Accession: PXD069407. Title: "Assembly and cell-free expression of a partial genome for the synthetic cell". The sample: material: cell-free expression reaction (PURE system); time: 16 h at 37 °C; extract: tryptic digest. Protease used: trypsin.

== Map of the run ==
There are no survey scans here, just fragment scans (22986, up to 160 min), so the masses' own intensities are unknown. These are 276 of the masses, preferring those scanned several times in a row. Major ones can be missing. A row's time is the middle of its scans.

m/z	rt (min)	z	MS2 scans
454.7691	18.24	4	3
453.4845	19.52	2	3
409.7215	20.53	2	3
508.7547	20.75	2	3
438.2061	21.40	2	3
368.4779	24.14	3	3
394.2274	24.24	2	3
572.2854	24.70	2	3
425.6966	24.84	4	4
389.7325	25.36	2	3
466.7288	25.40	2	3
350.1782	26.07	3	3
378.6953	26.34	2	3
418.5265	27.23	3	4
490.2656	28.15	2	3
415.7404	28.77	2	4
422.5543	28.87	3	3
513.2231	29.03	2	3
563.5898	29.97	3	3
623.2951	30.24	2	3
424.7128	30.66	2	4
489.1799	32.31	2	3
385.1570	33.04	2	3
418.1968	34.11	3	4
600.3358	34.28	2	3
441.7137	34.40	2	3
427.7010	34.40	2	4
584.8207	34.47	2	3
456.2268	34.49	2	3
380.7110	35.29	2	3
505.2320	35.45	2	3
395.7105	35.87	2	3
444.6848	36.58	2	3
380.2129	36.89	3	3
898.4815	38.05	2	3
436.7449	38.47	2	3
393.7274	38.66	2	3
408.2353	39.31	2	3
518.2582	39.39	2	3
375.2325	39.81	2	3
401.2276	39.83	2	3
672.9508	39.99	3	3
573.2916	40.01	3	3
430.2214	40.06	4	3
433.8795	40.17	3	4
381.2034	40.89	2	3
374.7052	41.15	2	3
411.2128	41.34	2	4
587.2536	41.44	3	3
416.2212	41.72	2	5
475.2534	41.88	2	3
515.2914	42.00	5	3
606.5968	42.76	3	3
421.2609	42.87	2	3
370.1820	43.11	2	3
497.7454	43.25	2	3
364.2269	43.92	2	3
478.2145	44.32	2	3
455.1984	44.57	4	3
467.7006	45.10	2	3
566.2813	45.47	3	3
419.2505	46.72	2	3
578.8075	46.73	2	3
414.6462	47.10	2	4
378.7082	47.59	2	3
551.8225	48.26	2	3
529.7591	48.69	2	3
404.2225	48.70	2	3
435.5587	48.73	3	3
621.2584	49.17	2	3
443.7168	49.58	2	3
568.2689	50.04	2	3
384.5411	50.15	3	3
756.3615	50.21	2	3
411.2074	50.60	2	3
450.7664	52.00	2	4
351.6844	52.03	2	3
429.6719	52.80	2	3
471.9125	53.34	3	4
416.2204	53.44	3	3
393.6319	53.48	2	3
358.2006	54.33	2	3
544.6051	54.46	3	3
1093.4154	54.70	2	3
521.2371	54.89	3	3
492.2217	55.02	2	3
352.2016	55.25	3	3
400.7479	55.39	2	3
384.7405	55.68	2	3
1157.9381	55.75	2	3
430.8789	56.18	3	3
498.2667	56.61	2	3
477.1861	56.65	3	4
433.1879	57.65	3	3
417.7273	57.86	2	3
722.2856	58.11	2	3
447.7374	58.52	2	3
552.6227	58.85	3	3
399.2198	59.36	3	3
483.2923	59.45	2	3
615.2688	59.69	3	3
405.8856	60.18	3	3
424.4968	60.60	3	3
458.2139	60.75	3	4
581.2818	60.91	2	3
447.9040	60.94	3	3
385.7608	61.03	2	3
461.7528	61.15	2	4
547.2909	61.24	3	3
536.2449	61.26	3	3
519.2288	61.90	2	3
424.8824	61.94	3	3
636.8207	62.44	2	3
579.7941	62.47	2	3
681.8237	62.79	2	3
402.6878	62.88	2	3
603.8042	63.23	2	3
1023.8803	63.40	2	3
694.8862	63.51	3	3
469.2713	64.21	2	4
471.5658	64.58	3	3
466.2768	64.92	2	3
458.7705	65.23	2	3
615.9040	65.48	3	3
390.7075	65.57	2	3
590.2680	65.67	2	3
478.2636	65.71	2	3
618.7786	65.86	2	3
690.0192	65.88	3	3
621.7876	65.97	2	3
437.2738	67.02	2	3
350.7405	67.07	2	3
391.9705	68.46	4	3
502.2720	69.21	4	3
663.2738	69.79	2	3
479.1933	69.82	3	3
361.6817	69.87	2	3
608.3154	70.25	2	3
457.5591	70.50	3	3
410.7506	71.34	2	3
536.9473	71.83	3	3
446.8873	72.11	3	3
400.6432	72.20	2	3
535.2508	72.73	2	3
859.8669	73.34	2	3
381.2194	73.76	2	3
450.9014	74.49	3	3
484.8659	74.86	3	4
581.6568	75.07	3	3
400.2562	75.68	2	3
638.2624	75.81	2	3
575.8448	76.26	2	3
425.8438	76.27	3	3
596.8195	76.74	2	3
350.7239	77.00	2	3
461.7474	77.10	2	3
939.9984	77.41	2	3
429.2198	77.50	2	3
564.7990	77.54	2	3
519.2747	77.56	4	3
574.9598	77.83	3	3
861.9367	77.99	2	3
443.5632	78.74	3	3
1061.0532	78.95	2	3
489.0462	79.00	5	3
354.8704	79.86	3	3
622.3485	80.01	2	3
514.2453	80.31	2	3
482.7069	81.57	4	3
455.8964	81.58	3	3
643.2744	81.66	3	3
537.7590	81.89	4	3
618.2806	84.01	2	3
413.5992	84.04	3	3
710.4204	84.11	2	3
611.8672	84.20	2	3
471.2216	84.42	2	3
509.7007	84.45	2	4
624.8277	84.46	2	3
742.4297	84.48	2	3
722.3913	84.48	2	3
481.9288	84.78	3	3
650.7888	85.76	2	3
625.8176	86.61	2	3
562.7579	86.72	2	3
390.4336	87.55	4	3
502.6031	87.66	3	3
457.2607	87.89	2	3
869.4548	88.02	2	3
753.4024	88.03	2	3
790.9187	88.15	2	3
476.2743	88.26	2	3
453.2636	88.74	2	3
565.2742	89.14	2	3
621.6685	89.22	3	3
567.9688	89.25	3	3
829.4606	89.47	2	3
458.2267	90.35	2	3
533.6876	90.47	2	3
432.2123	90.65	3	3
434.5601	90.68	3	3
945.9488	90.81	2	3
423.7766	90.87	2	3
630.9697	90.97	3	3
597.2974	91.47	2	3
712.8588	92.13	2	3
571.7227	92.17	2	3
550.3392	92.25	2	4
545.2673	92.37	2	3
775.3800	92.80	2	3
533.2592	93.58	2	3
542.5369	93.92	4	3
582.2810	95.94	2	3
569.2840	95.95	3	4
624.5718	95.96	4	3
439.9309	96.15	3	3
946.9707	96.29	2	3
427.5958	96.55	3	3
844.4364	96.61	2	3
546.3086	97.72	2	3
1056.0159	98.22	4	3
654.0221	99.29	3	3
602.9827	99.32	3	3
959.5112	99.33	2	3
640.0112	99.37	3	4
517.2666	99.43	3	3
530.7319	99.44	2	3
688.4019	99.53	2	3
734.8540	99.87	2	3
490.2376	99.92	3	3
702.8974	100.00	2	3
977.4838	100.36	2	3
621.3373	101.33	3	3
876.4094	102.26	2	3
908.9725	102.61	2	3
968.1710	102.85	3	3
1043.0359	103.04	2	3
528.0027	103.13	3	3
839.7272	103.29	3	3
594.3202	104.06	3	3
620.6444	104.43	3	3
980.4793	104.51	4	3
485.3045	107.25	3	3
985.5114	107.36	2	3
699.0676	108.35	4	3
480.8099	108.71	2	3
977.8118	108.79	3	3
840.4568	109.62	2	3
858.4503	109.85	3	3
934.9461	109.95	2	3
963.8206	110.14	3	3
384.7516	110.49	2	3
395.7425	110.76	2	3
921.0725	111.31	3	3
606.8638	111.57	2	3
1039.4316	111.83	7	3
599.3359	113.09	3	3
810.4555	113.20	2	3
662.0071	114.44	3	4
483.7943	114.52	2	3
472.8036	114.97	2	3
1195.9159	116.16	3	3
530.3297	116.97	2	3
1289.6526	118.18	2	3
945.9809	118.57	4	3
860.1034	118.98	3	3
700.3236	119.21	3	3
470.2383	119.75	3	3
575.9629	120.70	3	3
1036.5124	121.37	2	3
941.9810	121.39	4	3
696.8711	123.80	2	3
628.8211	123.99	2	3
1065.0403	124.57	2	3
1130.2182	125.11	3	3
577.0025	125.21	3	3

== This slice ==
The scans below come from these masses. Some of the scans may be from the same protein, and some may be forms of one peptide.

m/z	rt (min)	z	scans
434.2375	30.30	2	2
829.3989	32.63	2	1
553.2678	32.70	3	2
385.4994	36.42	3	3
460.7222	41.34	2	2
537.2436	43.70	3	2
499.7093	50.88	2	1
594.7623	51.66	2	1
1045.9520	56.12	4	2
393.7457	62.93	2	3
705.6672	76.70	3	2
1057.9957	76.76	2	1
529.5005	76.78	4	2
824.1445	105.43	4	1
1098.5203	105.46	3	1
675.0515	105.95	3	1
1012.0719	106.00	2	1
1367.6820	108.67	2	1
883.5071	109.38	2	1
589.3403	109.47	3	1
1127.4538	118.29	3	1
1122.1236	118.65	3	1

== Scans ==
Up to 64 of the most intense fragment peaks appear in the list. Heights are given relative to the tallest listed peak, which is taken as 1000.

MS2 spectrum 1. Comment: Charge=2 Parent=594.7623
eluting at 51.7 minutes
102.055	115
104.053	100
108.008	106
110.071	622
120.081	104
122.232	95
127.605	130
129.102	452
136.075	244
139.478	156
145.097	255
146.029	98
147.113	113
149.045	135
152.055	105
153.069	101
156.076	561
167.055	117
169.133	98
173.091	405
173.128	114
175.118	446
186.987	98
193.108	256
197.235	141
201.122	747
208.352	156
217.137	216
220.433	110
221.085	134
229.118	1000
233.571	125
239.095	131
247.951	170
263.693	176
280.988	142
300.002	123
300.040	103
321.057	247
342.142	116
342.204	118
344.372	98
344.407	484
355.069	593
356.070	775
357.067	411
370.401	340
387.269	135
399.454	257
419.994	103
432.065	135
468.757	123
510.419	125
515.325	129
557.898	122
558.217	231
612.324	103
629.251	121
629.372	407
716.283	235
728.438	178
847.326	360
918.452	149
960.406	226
Annotation: {"immonium E": 102.055, "immonium M": 104.053, "immonium H": 110.071, "y1": 156.076, "a2": 201.122, "b2": 229.118, "y3": 342.142, "b3": 342.204, "y5": 558.217, "y6": 629.251, "y7": 716.283, "y8": 847.326, "y9": 960.406}
Peptide candidates:
1. VEIMSASEGEH, very strong, 99%
Protein: Peptide chain release factor 1 (prfA, P0A7I2, Escherichia coli)

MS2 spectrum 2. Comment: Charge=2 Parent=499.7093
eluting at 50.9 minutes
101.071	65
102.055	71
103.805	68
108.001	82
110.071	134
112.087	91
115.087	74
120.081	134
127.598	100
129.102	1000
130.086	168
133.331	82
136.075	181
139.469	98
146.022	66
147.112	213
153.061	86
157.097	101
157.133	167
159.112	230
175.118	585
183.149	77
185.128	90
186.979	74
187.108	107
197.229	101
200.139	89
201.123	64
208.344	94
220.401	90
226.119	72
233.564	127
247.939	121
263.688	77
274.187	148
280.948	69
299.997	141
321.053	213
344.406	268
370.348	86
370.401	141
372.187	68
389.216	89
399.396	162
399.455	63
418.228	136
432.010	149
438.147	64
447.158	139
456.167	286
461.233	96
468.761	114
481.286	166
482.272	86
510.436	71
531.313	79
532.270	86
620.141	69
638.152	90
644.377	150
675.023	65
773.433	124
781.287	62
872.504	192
Annotation: no ion series assigned
Peptide candidates: unknown

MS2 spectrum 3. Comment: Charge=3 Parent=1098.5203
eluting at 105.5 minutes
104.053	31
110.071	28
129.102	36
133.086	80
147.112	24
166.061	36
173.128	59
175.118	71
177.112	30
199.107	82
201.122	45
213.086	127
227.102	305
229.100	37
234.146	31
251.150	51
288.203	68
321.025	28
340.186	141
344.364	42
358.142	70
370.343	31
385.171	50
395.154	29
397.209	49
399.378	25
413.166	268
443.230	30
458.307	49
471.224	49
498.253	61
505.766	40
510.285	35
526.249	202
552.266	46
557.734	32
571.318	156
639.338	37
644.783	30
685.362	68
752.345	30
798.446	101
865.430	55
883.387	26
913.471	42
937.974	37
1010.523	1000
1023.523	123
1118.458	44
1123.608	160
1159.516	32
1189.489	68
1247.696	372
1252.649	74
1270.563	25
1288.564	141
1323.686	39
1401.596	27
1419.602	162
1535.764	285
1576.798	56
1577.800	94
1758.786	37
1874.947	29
Annotation: {"immonium M": 104.053, "immonium H": 110.071, "int. TV-CO": 173.128, "y1": 175.118, "int. PE-CO": 199.107, "int. TV": 201.122, "int. PD": 213.086, "int. PE": 227.102, "int. MP": 229.100, "b2": 251.150, "y2": 288.203, "int. PEL": 340.186, "int. MPE": 358.142, "int. LPDA": 397.209, "int. PDAE": 413.166, "int. MPEL": 471.224, "y9++": 505.766, "int. PDAEL": 526.249, "int. PELPD": 552.266, "y5": 571.318, "b10++": 644.783, "y6": 685.362, "y7": 798.446, "y8": 913.471, "y17++": 937.974, "y9": 1010.523, "b8": 1118.458, "y10": 1123.608, "b9": 1189.489, "y11": 1252.649, "b10-H2O": 1270.563, "b10": 1288.564, "y12": 1323.686, "b11-H2O": 1401.596, "b11": 1419.602, "y14": 1535.764, "b14": 1758.786, "y17": 1874.947}
Peptide candidates:
1. IHTSAC[Glutathione]TVAVMPELPDAELPDINPADLR, moderate, 80%
Protein: Peptide chain release factor 1 (prfA, P0A7I2, Escherichia coli), if the peptide is right

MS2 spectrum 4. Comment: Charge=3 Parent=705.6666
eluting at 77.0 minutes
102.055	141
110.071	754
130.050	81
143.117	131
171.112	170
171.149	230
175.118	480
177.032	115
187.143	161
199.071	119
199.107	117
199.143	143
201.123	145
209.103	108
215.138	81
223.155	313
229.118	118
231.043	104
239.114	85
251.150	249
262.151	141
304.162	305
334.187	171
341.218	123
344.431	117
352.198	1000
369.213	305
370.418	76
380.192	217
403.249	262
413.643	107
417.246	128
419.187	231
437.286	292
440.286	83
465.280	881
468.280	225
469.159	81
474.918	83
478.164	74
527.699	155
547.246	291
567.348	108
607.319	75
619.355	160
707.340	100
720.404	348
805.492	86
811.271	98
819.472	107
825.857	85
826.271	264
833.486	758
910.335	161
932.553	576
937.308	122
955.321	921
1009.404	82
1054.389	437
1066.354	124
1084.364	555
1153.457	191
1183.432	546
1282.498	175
Annotation: {"immonium E": 102.055, "immonium H": 110.071, "int. GI-CO": 143.117, "int. GI": 171.112, "int. VV-CO": 171.149, "y1": 175.118, "a2": 187.143, "int. PT": 199.107, "int. VV": 199.143, "int. VE-CO": 201.123, "b2": 215.138, "int. HL-CO": 223.155, "int. VE": 229.118, "int. TH": 239.114, "int. HL": 251.150, "y2": 304.162, "b3-H2O": 334.187, "b3": 352.198, "int. LPTG": 369.213, "b8++": 417.246, "y3": 419.187, "a4": 437.286, "b4": 465.280, "int. PTGIV": 468.280, "y5-H2O++": 469.159, "y5++": 478.164, "y4": 547.246, "int. PTGIVV": 567.348, "b7": 720.404, "a8": 805.492, "y12++": 825.857, "b8": 833.486, "b9": 932.553, "y5-H2O": 937.308, "y5": 955.321, "y6-H2O": 1066.354, "y6": 1084.364, "y7": 1183.432, "y8": 1282.498}
Peptide candidates:
1. ITHLPTGIVVEC[Glutathione]QDER, strong, 90%
Protein: Peptide chain release factor 1 (prfA, P0A7I2, Escherichia coli)

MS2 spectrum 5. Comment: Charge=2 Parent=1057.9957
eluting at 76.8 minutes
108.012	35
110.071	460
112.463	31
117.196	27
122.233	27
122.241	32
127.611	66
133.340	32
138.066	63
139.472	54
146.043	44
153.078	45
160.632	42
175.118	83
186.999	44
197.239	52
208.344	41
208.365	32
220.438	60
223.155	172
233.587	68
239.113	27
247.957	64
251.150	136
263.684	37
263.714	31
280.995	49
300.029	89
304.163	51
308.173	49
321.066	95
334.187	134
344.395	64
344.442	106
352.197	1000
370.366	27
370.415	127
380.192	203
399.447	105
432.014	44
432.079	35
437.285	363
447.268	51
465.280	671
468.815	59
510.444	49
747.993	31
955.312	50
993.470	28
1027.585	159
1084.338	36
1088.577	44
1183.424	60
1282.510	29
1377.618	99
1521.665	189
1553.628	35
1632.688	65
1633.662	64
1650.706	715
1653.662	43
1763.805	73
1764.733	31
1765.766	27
Same neutral mass as scan 4, in a different charge state and at about the same time. Recurring here: that scan's b3, b4, y1, y2, y5, y7 and y8.
Annotation: {"immonium H": 110.071, "y1": 175.118, "int. HL-CO": 223.155, "int. TH": 239.113, "int. HL": 251.150, "y2": 304.163, "b3-H2O": 334.187, "b3": 352.197, "a4": 437.285, "b4-H2O": 447.268, "b4": 465.280, "y5": 955.312, "y7": 1183.424, "y8": 1282.510, "y11": 1553.628, "y12-H2O": 1632.688, "y12-NH3": 1633.662, "y12": 1650.706, "y13": 1763.805}
Peptide candidates:
1. ITHLPTGIVVEC[Glutathione]QDER, strong, 85%
Protein: Peptide chain release factor 1 (prfA, P0A7I2, Escherichia coli)

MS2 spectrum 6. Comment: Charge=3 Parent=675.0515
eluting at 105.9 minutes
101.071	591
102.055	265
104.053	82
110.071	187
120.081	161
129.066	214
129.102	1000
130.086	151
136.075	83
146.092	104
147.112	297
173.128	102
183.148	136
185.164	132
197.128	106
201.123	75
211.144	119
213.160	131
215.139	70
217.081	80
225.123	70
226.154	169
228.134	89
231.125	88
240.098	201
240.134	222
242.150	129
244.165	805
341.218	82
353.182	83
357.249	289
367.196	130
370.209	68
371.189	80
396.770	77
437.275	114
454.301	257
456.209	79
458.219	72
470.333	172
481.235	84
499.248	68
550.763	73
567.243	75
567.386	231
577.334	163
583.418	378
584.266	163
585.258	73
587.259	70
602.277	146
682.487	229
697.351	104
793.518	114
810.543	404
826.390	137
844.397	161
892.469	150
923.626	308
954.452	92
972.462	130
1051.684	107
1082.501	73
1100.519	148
Annotation: {"immonium Q": 101.071, "a1": 102.055, "y1-H2O": 129.102, "y1-NH3": 130.086, "y1": 147.112, "int. LP-CO": 183.148, "int. VL-CO": 185.164, "int. LP": 211.144, "int. VL": 213.160, "int. SE": 217.081, "y2-H2O": 226.154, "int. QV": 228.134, "b2-H2O": 240.134, "int. QL": 242.150, "y2": 244.165, "int. LQV": 341.218, "int. EQL-H2O": 353.182, "y3": 357.249, "int. QQL": 370.209, "int. EQL": 371.189, "int. LQVL": 454.301, "b4-H2O": 456.209, "y4": 470.333, "int. QLEQ": 499.248, "b9++": 550.763, "y5": 583.418, "b5-H2O": 584.266, "b5": 602.277, "y6": 682.487, "b6-H2O": 697.351, "y7-NH3": 793.518, "y7": 810.543, "b7-H2O": 826.390, "b7": 844.397, "y8": 923.626, "b8-H2O": 954.452, "b8": 972.462, "y9": 1051.684, "b9-H2O": 1082.501, "b9": 1100.519}
Peptide candidates:
1. EKSEQLEQQLQVLLLPK, very strong, 99%
Protein: Peptide chain release factor 1 (prfA, P0A7I2, Escherichia coli)

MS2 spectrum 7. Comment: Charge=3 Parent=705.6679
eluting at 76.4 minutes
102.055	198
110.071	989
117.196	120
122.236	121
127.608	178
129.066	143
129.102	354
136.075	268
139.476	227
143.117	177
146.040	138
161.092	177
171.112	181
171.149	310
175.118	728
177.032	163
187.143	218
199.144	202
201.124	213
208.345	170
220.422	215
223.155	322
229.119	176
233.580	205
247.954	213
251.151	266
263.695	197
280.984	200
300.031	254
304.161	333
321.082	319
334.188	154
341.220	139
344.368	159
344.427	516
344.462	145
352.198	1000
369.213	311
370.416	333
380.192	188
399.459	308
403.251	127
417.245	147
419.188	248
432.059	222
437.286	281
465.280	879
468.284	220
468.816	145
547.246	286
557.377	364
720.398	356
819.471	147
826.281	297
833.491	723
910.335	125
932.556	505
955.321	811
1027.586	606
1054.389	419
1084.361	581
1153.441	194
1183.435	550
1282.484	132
Same precursor as scan 4. Shared peaks include that scan's y1, y2, y3, y4, y5, y6, y7 and y8.
Annotation: {"immonium E": 102.055, "immonium H": 110.071, "int. GI-CO": 143.117, "int. GI": 171.112, "int. VV-CO": 171.149, "y1": 175.118, "a2": 187.143, "int. VV": 199.144, "int. VE-CO": 201.124, "int. HL-CO": 223.155, "int. VE": 229.119, "int. HL": 251.151, "y2": 304.161, "b3-H2O": 334.188, "b3": 352.198, "int. LPTG": 369.213, "b8++": 417.245, "y3": 419.188, "a4": 437.286, "b4": 465.280, "int. PTGIV": 468.284, "y4": 547.246, "b7": 720.398, "b8": 833.491, "b9": 932.556, "y5": 955.321, "y6": 1084.361, "y7": 1183.435, "y8": 1282.484}
Peptide candidates:
1. ITHLPTGIVVEC[Glutathione]QDER, strong, 90%
Protein: Peptide chain release factor 1 (prfA, P0A7I2, Escherichia coli)

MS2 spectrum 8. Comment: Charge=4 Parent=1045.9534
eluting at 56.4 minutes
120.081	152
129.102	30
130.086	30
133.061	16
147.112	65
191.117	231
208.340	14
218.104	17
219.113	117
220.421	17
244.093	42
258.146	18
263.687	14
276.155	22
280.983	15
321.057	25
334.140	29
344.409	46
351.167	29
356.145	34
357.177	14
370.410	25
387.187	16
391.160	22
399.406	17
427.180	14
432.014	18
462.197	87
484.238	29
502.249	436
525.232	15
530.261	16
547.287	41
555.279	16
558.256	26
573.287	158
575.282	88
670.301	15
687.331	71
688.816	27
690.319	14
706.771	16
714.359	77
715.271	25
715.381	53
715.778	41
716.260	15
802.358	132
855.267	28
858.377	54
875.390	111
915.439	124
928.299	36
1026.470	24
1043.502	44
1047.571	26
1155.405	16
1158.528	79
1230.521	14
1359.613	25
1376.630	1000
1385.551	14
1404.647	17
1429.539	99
Annotation: no ion series assigned
Peptide candidates: no peptide assigned

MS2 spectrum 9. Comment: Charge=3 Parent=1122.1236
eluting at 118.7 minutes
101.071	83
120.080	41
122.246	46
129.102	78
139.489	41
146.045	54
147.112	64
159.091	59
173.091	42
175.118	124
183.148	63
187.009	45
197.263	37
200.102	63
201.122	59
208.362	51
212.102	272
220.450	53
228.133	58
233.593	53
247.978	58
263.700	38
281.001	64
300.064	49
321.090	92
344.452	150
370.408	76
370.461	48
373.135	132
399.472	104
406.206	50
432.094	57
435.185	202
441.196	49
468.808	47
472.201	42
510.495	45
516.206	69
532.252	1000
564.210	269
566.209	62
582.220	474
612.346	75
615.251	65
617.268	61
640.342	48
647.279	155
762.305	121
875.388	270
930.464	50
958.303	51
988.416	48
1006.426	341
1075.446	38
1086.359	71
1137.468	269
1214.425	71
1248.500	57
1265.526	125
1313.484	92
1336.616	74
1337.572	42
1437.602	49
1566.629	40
Annotation: {"immonium Q": 101.071, "immonium F": 120.080, "immonium W": 159.091, "int. TA": 173.091, "y1": 175.118, "int. AQ": 200.102, "int. QV": 228.133, "int. QED": 373.135, "int. LDDP": 441.196, "int. VQED": 472.201, "y4": 532.252, "y5": 647.279, "y6": 762.305, "y7": 875.388, "b5": 958.303, "y8-H2O": 988.416, "y8": 1006.426, "b6": 1086.359, "y9": 1137.468, "b7": 1214.425, "y10-NH3": 1248.500, "y10": 1265.526, "b8": 1313.484, "y12": 1437.602}
Peptide candidates:
1. C[Glutathione]FTDWQQVQEDIETAQMMLDDPEMR, strong, 85%
Protein: Peptide chain release factor 1 (prfA, P0A7I2, Escherichia coli)

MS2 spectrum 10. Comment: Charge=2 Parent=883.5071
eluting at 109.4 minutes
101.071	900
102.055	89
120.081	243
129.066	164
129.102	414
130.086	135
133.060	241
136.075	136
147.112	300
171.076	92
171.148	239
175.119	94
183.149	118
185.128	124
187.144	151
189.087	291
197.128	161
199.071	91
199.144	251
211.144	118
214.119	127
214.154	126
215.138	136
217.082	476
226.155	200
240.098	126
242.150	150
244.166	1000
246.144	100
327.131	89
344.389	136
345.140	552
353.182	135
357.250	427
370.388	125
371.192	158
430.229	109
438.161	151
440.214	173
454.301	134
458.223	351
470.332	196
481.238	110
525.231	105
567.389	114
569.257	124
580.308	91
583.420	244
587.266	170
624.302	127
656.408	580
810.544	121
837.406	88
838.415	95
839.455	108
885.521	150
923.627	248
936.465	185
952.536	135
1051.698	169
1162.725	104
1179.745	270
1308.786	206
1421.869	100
Compared with scan 6, this peptide measures about 257.13 Da lighter. Recurring here: that scan's y1, y2, y3, y4, y5, y7, y8 and y9. Shifted by that mass: that scan's b5 to 345.140 (b3 here), b7 to 587.266 (b5 here).
Annotation: {"immonium Q": 101.071, "immonium E": 102.055, "y1-H2O": 129.102, "y1-NH3": 130.086, "y1": 147.112, "int. LP-CO": 183.149, "a2": 189.087, "b2-H2O": 199.071, "int. LP": 211.144, "int. QL-CO": 214.154, "b2": 217.082, "y2-H2O": 226.155, "int. QL": 242.150, "y2": 244.166, "b3-H2O": 327.131, "b3": 345.140, "int. EQL-H2O": 353.182, "y3": 357.250, "int. EQL": 371.192, "a4": 430.229, "b4-H2O": 440.214, "int. LQVL": 454.301, "b4": 458.223, "y4": 470.332, "b5-H2O": 569.257, "y5": 583.420, "b5": 587.266, "y7": 810.544, "y8": 923.627, "y9": 1051.698, "y10-NH3": 1162.725, "y10": 1179.745, "y11": 1308.786, "y12": 1421.869}
Peptide candidates:
1. SEQLEQQLQVLLLPK, very strong, 99%
Protein: Peptide chain release factor 1 (prfA, P0A7I2, Escherichia coli)

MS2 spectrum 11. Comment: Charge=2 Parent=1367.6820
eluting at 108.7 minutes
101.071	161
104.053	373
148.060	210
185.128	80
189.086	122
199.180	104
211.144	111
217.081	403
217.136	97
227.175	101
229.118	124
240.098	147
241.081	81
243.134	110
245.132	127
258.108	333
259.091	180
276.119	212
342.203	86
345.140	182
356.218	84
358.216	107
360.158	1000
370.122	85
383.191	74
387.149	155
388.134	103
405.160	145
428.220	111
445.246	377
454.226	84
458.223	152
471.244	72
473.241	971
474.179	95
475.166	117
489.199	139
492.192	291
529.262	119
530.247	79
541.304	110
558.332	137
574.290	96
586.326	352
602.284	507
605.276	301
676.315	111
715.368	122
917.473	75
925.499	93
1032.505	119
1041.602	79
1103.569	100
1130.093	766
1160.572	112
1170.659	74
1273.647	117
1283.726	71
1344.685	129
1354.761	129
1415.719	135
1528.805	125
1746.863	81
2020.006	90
Annotation: {"immonium Q": 101.071, "immonium M": 104.053, "y1": 148.060, "int. LA": 185.128, "int. SE-CO": 189.086, "int. LI-CO": 199.180, "int. PI": 211.144, "int. SE": 217.081, "int. ML-CO": 217.136, "int. LI": 227.175, "b2": 229.118, "int. IE": 243.134, "int. ML": 245.132, "y2-H2O": 258.108, "y2-NH3": 259.091, "y2": 276.119, "int. SEQ": 345.140, "int. LIE": 356.218, "int. MLI": 358.216, "b3": 360.158, "y3-H2O": 387.149, "y3-NH3": 388.134, "y3": 405.160, "a4": 445.246, "int. LSEQ": 458.223, "b4": 473.241, "y4-H2O": 474.179, "y4-NH3": 475.166, "y4": 492.192, "a5": 558.332, "b5": 586.326, "y5": 605.276, "y6": 676.315, "b6": 715.368, "b8": 925.499, "b12-NH3": 1415.719, "b15": 1746.863, "y18": 2020.006}
Peptide candidates:
1. LDMLIEPIIQEHQADQLAALSEQE, very strong, 99%
Protein: Peptide chain release factor 1 (prfA, P0A7I2, Escherichia coli)

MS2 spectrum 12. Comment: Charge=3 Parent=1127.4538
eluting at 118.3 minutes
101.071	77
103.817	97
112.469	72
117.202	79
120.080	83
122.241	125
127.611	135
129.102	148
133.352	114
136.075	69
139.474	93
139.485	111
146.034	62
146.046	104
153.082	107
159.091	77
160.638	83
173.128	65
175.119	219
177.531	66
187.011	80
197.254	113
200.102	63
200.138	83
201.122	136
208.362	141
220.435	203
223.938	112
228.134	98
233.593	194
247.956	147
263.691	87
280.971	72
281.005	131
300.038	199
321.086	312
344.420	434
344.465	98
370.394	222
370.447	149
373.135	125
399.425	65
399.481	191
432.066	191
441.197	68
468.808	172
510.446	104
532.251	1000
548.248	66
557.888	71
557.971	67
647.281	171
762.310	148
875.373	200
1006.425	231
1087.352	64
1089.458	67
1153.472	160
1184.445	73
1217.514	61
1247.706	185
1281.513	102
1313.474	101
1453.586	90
Annotation: {"immonium Q": 101.071, "immonium F": 120.080, "immonium W": 159.091, "y1": 175.119, "y6-NH3++": 373.135, "int. LDDP": 441.197, "y4": 532.251, "y5": 647.281, "y6": 762.310, "y7": 875.373, "y8": 1006.425, "y9-CH4SO": 1089.458, "y9": 1153.472, "y10-CH4SO": 1217.514, "y10": 1281.513, "b8": 1313.474, "y12": 1453.586}
Peptide candidates:
1. C[Glutathione]FTDWQQVQEDIETAQM[Oxidation]MLDDPEMR, very weak, 35%
Protein: Peptide chain release factor 1 (prfA, P0A7I2, Escherichia coli), if the peptide is right

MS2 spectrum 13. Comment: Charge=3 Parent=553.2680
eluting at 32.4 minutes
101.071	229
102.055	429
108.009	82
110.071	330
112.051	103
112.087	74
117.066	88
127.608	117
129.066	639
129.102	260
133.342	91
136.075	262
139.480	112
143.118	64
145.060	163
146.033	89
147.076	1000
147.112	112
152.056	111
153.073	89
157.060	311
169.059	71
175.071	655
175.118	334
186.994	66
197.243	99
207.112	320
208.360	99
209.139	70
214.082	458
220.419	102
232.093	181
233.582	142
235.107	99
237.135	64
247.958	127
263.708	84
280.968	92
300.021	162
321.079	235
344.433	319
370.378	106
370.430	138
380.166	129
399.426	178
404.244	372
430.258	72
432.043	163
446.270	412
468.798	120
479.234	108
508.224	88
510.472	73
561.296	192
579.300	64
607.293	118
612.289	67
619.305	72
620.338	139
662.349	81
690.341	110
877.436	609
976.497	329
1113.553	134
Annotation: {"immonium Q": 101.071, "immonium H": 110.071, "immonium R-NH3": 112.087, "int. SG-CO": 117.066, "int. GA": 129.066, "int. SG": 145.060, "a2": 147.076, "b2-H2O": 157.060, "b2": 175.071, "y1": 175.118, "int. HV-CO": 209.139, "b3-H2O": 214.082, "b3": 232.093, "int. HV": 237.135, "int. GGQH": 380.166, "y4": 446.270, "int. QHVN": 479.234, "y5": 561.296, "y6": 662.349, "y8": 877.436, "y9": 976.497, "y10": 1113.553}
Peptide candidates:
1. SSGAGGQHVNTTDSAIR, very strong, 99%
Protein: Peptide chain release factor 1 (prfA, P0A7I2, Escherichia coli)

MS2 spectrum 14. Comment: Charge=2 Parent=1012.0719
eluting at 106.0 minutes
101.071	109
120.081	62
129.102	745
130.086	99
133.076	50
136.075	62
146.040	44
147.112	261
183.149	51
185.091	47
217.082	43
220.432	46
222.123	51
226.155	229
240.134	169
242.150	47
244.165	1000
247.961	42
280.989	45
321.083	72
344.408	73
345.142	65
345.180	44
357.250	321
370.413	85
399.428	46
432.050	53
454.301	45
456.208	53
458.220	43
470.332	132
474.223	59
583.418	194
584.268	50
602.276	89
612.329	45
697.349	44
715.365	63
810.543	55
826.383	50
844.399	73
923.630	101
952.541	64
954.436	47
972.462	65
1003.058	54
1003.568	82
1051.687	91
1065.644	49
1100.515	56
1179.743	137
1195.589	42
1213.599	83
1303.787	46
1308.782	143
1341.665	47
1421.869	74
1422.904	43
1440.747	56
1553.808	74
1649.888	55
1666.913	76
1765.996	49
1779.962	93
The same neutral mass as scan 6, at another charge and at about the same time. The peaks in common include scan 6's y1, y2, y3, y4, y5, y7, y8 and y9.
Annotation: {"immonium Q": 101.071, "y1-H2O": 129.102, "y1-NH3": 130.086, "y1": 147.112, "int. SE": 217.082, "y2-H2O": 226.155, "b2-H2O": 240.134, "int. QL": 242.150, "y2": 244.165, "int. SEQ": 345.142, "b3": 345.180, "y3": 357.250, "int. LQVL": 454.301, "b4-H2O": 456.208, "int. SEQL": 458.220, "y4": 470.332, "b4": 474.223, "y5": 583.418, "b5-H2O": 584.268, "b5": 602.276, "b6-H2O": 697.349, "b6": 715.365, "y7": 810.543, "b7-H2O": 826.383, "b7": 844.399, "y8": 923.630, "b8-H2O": 954.436, "b8": 972.462, "precursor-H2O++": 1003.058, "precursor-NH3++": 1003.568, "y9": 1051.687, "b9": 1100.515, "y10": 1179.743, "b10-H2O": 1195.589, "b10": 1213.599, "y11": 1308.782, "b11": 1341.665, "y12": 1421.869, "b12": 1440.747, "b13": 1553.808, "b14-NH3": 1649.888, "b14": 1666.913, "y15": 1765.996, "b15": 1779.962}
Peptide candidates:
1. EKSEQLEQQLQVLLLPK, very strong, 99%
Protein: Peptide chain release factor 1 (prfA, P0A7I2, Escherichia coli)

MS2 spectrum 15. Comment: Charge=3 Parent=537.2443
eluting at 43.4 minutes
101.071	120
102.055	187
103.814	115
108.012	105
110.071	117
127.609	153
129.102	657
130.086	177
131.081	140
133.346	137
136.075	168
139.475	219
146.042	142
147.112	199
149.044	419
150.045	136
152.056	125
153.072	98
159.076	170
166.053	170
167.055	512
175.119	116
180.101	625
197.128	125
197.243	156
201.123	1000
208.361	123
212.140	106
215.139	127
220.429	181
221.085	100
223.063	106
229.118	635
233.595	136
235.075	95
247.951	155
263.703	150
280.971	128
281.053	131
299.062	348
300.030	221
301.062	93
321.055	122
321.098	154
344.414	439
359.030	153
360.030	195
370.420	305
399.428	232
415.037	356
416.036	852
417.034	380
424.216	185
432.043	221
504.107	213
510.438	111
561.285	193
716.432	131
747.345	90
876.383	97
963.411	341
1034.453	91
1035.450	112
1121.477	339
Annotation: {"immonium E": 102.055, "immonium H": 110.071, "y1-H2O": 129.102, "y1-NH3": 130.086, "immonium Y": 136.075, "y1": 147.112, "a2": 201.123, "b2": 229.118, "y4": 424.216, "y5": 561.285, "y7": 747.345, "y8": 876.383, "y9": 963.411, "y10": 1034.453, "y10 iso1": 1035.450, "y11": 1121.477}
Peptide candidates:
1. VEIM[Oxidation]SASEGEHGGYK, very strong, 99%
Protein: Peptide chain release factor 1 (prfA, P0A7I2, Escherichia coli)

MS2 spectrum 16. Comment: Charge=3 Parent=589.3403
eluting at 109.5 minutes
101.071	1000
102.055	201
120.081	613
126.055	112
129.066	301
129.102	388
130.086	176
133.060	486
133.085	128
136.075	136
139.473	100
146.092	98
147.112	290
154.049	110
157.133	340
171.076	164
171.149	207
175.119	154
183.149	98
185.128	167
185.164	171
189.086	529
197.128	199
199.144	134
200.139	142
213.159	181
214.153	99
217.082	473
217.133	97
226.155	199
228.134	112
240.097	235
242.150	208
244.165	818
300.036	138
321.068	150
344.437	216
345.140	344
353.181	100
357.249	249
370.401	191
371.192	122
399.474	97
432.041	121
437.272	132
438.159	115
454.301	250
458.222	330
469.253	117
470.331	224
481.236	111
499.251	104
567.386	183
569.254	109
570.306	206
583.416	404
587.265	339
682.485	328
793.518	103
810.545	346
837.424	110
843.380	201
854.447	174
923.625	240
Same neutral mass as scan 10, at another charge and at about the same time. Recurring here: that scan's b5, y1, y2, y3, y4, y5, y7 and y8.
Annotation: {"immonium Q": 101.071, "immonium E": 102.055, "y1-H2O": 129.102, "y1-NH3": 130.086, "y1": 147.112, "a2": 189.086, "b2": 217.082, "y2-H2O": 226.155, "y2": 244.165, "b3": 345.140, "int. EQL-H2O": 353.181, "y3": 357.249, "int. EQL": 371.192, "int. LQVL": 454.301, "b4": 458.222, "y4": 470.331, "int. QLEQ": 499.251, "b5-H2O": 569.254, "y5": 583.416, "b5": 587.265, "y6": 682.485, "y7-NH3": 793.518, "y7": 810.545, "b7": 843.380, "y8": 923.625}
Peptide candidates:
1. SEQLEQQLQVLLLPK, very strong, 99%
Protein: Peptide chain release factor 1 (prfA, P0A7I2, Escherichia coli)

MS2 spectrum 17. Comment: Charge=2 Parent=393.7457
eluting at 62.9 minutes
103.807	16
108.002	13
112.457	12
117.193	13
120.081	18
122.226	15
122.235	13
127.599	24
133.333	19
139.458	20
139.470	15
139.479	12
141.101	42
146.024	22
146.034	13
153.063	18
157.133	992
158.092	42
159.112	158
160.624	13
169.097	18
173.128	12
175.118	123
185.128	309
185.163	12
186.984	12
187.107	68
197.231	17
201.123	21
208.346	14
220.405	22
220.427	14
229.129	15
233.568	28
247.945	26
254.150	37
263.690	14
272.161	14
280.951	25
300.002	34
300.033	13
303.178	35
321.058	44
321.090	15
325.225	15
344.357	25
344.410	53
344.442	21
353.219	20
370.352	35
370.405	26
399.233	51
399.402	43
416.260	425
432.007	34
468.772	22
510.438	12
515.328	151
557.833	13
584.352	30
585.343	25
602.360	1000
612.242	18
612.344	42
Annotation: {"a2": 157.133, "y1-NH3": 158.092, "int. SV-CO": 159.112, "int. SV-H2O": 169.097, "int. LS-CO": 173.128, "y1": 175.118, "b2": 185.128, "int. SV": 187.107, "int. LS": 201.123, "y2-NH3": 229.129, "b3-H2O": 254.150, "b3": 272.161, "y3": 303.178, "b4-H2O": 353.219, "y4-NH3": 399.233, "y4": 416.260, "y5": 515.328, "y6-H2O": 584.352, "y6": 602.360}
Peptide candidates:
1. ALSVLGAR, very strong, 99%
Protein: Peptide chain release factor 1 (prfA, P0A7I2, Escherichia coli)

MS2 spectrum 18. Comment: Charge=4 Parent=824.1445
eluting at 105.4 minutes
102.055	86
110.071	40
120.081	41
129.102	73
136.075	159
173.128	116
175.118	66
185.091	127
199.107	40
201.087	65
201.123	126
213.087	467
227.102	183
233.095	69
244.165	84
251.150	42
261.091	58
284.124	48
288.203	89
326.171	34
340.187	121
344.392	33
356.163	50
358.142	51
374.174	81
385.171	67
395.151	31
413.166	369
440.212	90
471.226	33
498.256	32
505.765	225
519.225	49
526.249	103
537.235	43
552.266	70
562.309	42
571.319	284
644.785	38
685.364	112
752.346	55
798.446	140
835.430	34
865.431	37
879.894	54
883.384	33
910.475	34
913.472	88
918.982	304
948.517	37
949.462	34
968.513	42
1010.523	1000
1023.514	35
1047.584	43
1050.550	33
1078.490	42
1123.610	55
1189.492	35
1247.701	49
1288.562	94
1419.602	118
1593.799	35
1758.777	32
Annotation: {"immonium E": 102.055, "immonium H": 110.071, "y1": 175.118, "b2": 251.150, "int. PDA": 284.124, "y2": 288.203, "int. LPD": 326.171, "int. PEL": 340.187, "int. MPE": 358.142, "int. PDAE": 413.166, "int. PDIN": 440.212, "int. MPEL": 471.226, "y9++": 505.765, "int. PDAEL": 526.249, "int. PELPD": 552.266, "y10++": 562.309, "y5": 571.319, "b10++": 644.785, "y6": 685.364, "y7": 798.446, "b14++": 879.894, "y8": 913.472, "y9": 1010.523, "y10": 1123.610, "b9": 1189.492, "b10": 1288.562, "b11": 1419.602, "b14": 1758.777}
Peptide candidates:
1. IHTSAC[Glutathione]TVAVMPELPDAELPDINPADLR, very weak, 35%
Protein: Peptide chain release factor 1 (prfA, P0A7I2, Escherichia coli), if the peptide is right

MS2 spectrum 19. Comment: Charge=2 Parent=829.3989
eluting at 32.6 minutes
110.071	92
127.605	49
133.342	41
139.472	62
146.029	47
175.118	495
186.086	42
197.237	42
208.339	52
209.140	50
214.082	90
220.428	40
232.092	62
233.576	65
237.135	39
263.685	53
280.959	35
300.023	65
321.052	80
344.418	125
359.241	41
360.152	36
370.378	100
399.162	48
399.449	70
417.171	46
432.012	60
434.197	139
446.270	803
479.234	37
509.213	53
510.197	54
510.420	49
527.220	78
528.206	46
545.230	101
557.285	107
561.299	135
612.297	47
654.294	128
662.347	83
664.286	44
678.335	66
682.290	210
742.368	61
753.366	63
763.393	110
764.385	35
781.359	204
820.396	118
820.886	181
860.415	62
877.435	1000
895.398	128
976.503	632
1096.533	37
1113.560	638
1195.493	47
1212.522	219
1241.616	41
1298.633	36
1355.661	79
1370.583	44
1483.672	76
The same neutral mass as scan 13, in a different charge state and at about the same time. The peaks in common include that scan's b3, y1, y4, y5, y6, y8, y9 and y10.
Annotation: {"immonium H": 110.071, "y1": 175.118, "int. GQ": 186.086, "int. HV-CO": 209.140, "b3-H2O": 214.082, "b3": 232.092, "int. HV": 237.135, "y3": 359.241, "b5": 360.152, "b6-H2O": 399.162, "b6": 417.171, "y4": 446.270, "int. QHVN": 479.234, "b7-H2O": 527.220, "b7-NH3": 528.206, "b7": 545.230, "y10++": 557.285, "y5": 561.299, "a8": 654.294, "y6": 662.347, "b8-H2O": 664.286, "y13++": 678.335, "b8": 682.290, "y15++": 742.368, "a9": 753.366, "y7": 763.393, "b9": 781.359, "precursor-H2O++": 820.396, "precursor-NH3++": 820.886, "y8-NH3": 860.415, "y8": 877.435, "b10": 895.398, "y9": 976.503, "y10-NH3": 1096.533, "y10": 1113.560, "b13-NH3": 1195.493, "b13": 1212.522, "y11": 1241.616, "y12": 1298.633, "y13": 1355.661, "b15": 1370.583, "b16": 1483.672}
Peptide candidates:
1. SSGAGGQHVNTTDSAIR, very strong, 99%
Protein: Peptide chain release factor 1 (prfA, P0A7I2, Escherichia coli)

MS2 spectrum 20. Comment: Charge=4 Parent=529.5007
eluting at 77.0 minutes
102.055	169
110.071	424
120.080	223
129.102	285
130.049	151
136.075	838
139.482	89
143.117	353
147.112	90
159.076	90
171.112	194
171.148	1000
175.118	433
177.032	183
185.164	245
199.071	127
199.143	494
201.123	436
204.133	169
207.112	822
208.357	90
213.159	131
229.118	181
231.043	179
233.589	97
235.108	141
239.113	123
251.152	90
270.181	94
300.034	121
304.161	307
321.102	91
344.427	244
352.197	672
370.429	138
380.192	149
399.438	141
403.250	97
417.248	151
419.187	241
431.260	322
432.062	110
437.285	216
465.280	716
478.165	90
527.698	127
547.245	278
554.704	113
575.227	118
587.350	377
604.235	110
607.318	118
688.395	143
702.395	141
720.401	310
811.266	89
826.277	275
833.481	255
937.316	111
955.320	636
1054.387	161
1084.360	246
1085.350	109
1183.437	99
Same neutral mass as scan 5, in a different charge state and at about the same time. Shared peaks include that scan's b3, b4, y1, y2, y5 and y7.
Annotation: {"immonium E": 102.055, "immonium H": 110.071, "y1": 175.118, "int. GIV": 270.181, "y2": 304.161, "b3": 352.197, "b8++": 417.248, "y3": 419.187, "a4": 437.285, "b4": 465.280, "y5++": 478.165, "y4": 547.245, "b7-H2O": 702.395, "b7": 720.401, "b8": 833.481, "y5-H2O": 937.316, "y5": 955.320, "y6": 1084.360, "y7": 1183.437}
Peptide candidates:
1. ITHLPTGIVVEC[Glutathione]QDER, strong, 90%
Protein: Peptide chain release factor 1 (prfA, P0A7I2, Escherichia coli)

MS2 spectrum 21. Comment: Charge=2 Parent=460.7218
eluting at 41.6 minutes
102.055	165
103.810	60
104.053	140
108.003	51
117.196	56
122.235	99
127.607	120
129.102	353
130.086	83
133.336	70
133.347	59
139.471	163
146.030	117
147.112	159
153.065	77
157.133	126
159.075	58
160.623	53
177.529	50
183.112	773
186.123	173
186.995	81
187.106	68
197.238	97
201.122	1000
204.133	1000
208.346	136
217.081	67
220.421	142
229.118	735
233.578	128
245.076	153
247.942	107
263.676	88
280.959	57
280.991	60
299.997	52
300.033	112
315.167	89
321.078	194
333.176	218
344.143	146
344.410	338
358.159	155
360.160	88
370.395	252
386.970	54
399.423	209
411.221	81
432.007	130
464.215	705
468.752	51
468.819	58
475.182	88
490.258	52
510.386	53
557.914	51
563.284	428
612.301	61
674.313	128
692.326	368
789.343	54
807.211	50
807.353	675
Annotation: {"immonium E": 102.055, "immonium M": 104.053, "y1-H2O": 129.102, "y1-NH3": 130.086, "y1": 147.112, "y2-H2O": 186.123, "y2-NH3": 187.106, "a2": 201.122, "y2": 204.133, "int. DE-CO": 217.081, "b2": 229.118, "int. DE": 245.076, "y3-H2O": 315.167, "y3": 333.176, "int. DEV": 344.143, "b3": 358.159, "int. EVM": 360.160, "y4": 464.215, "int. DEVM": 475.182, "y5": 563.284, "y6-H2O": 674.313, "y6": 692.326, "y7-H2O": 789.343, "y7": 807.353}
Peptide candidates:
1. LDEVMEGK, very strong, 99%
Protein: Peptide chain release factor 1 (prfA, P0A7I2, Escherichia coli)

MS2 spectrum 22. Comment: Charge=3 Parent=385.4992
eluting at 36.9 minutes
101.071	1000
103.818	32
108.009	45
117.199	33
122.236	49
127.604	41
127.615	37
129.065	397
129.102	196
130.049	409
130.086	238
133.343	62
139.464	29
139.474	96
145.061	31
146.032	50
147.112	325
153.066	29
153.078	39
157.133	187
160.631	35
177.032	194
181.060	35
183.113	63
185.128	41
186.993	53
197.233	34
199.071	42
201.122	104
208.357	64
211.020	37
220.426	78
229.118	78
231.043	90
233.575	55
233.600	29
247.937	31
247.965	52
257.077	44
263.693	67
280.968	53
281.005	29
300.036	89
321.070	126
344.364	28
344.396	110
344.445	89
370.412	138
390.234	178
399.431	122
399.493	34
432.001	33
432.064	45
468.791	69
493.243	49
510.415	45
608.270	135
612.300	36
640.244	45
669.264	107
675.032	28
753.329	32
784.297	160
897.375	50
Annotation: no ion series assigned
Peptide candidates: no confident match

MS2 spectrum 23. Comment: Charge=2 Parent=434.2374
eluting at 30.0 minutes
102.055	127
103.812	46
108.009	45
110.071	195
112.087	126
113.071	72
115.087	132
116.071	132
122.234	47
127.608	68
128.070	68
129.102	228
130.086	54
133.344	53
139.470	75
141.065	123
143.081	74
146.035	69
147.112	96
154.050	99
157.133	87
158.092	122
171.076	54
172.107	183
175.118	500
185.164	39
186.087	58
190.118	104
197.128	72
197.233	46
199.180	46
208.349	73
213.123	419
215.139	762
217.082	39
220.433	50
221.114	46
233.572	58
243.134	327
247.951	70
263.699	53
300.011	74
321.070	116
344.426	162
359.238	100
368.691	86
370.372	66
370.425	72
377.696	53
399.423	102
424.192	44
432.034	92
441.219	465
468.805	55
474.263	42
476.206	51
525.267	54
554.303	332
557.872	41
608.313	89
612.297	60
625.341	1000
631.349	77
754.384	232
Annotation: {"immonium E": 102.055, "immonium H": 110.071, "immonium R-NH3": 112.087, "y1-NH3": 158.092, "y1": 175.118, "a2": 215.139, "b2": 243.134, "y6-H2O++": 368.691, "y6++": 377.696, "y3-NH3": 424.192, "y3": 441.219, "y4": 554.303, "y5-NH3": 608.313, "y5": 625.341, "y6": 754.384}
Peptide candidates:
1. LEALHER, very strong, 99%
Protein: Peptide chain release factor 1 (prfA, P0A7I2, Escherichia coli)

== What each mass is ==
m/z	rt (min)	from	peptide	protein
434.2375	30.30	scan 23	LEALHER	prfA
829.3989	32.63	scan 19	SSGAGGQHVNTTDSAIR	prfA
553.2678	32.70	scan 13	SSGAGGQHVNTTDSAIR	prfA
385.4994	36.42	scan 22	no label	-
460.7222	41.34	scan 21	LDEVMEGK	prfA
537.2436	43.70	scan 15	VEIM[Oxidation]SASEGEHGGYK	prfA
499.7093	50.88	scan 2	no label	-
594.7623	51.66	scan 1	VEIMSASEGEH	prfA
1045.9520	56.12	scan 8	no label	-
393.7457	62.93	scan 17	ALSVLGAR	prfA
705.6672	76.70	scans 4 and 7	ITHLPTGIVVEC[Glutathione]QDER	prfA
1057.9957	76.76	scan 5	ITHLPTGIVVEC[Glutathione]QDER	prfA
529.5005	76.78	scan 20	ITHLPTGIVVEC[Glutathione]QDER	prfA
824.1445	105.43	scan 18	IHTSAC[Glutathione]TVAVMPELPDAELPDINPADLR (only a guess)	prfA, if the peptide is right
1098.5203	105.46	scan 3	IHTSAC[Glutathione]TVAVMPELPDAELPDINPADLR (uncertain)	prfA, if the peptide is right
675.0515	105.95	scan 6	EKSEQLEQQLQVLLLPK	prfA
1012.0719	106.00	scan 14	EKSEQLEQQLQVLLLPK	prfA
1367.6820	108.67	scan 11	LDMLIEPIIQEHQADQLAALSEQE	prfA
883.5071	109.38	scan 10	SEQLEQQLQVLLLPK	prfA
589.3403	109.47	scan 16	SEQLEQQLQVLLLPK	prfA
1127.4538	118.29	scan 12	C[Glutathione]FTDWQQVQEDIETAQM[Oxidation]MLDDPEMR (only a guess)	prfA, if the peptide is right
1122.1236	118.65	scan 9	C[Glutathione]FTDWQQVQEDIETAQMMLDDPEMR	prfA

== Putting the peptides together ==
- Scans 1, 4, 5, 6, 7, 9, 10, 11, 13, 14, 15, 16, 17, 19, 20, 21 and 23: 11 peptides of Peptide chain release factor 1 (prfA, P0A7I2, Escherichia coli). These scans cover residues 9-15, 51-75, 87-103, 146-160, 229-261, 270-277 and 329-360 of its 360 residues. Scans 3, 12 and 18 may belong here too.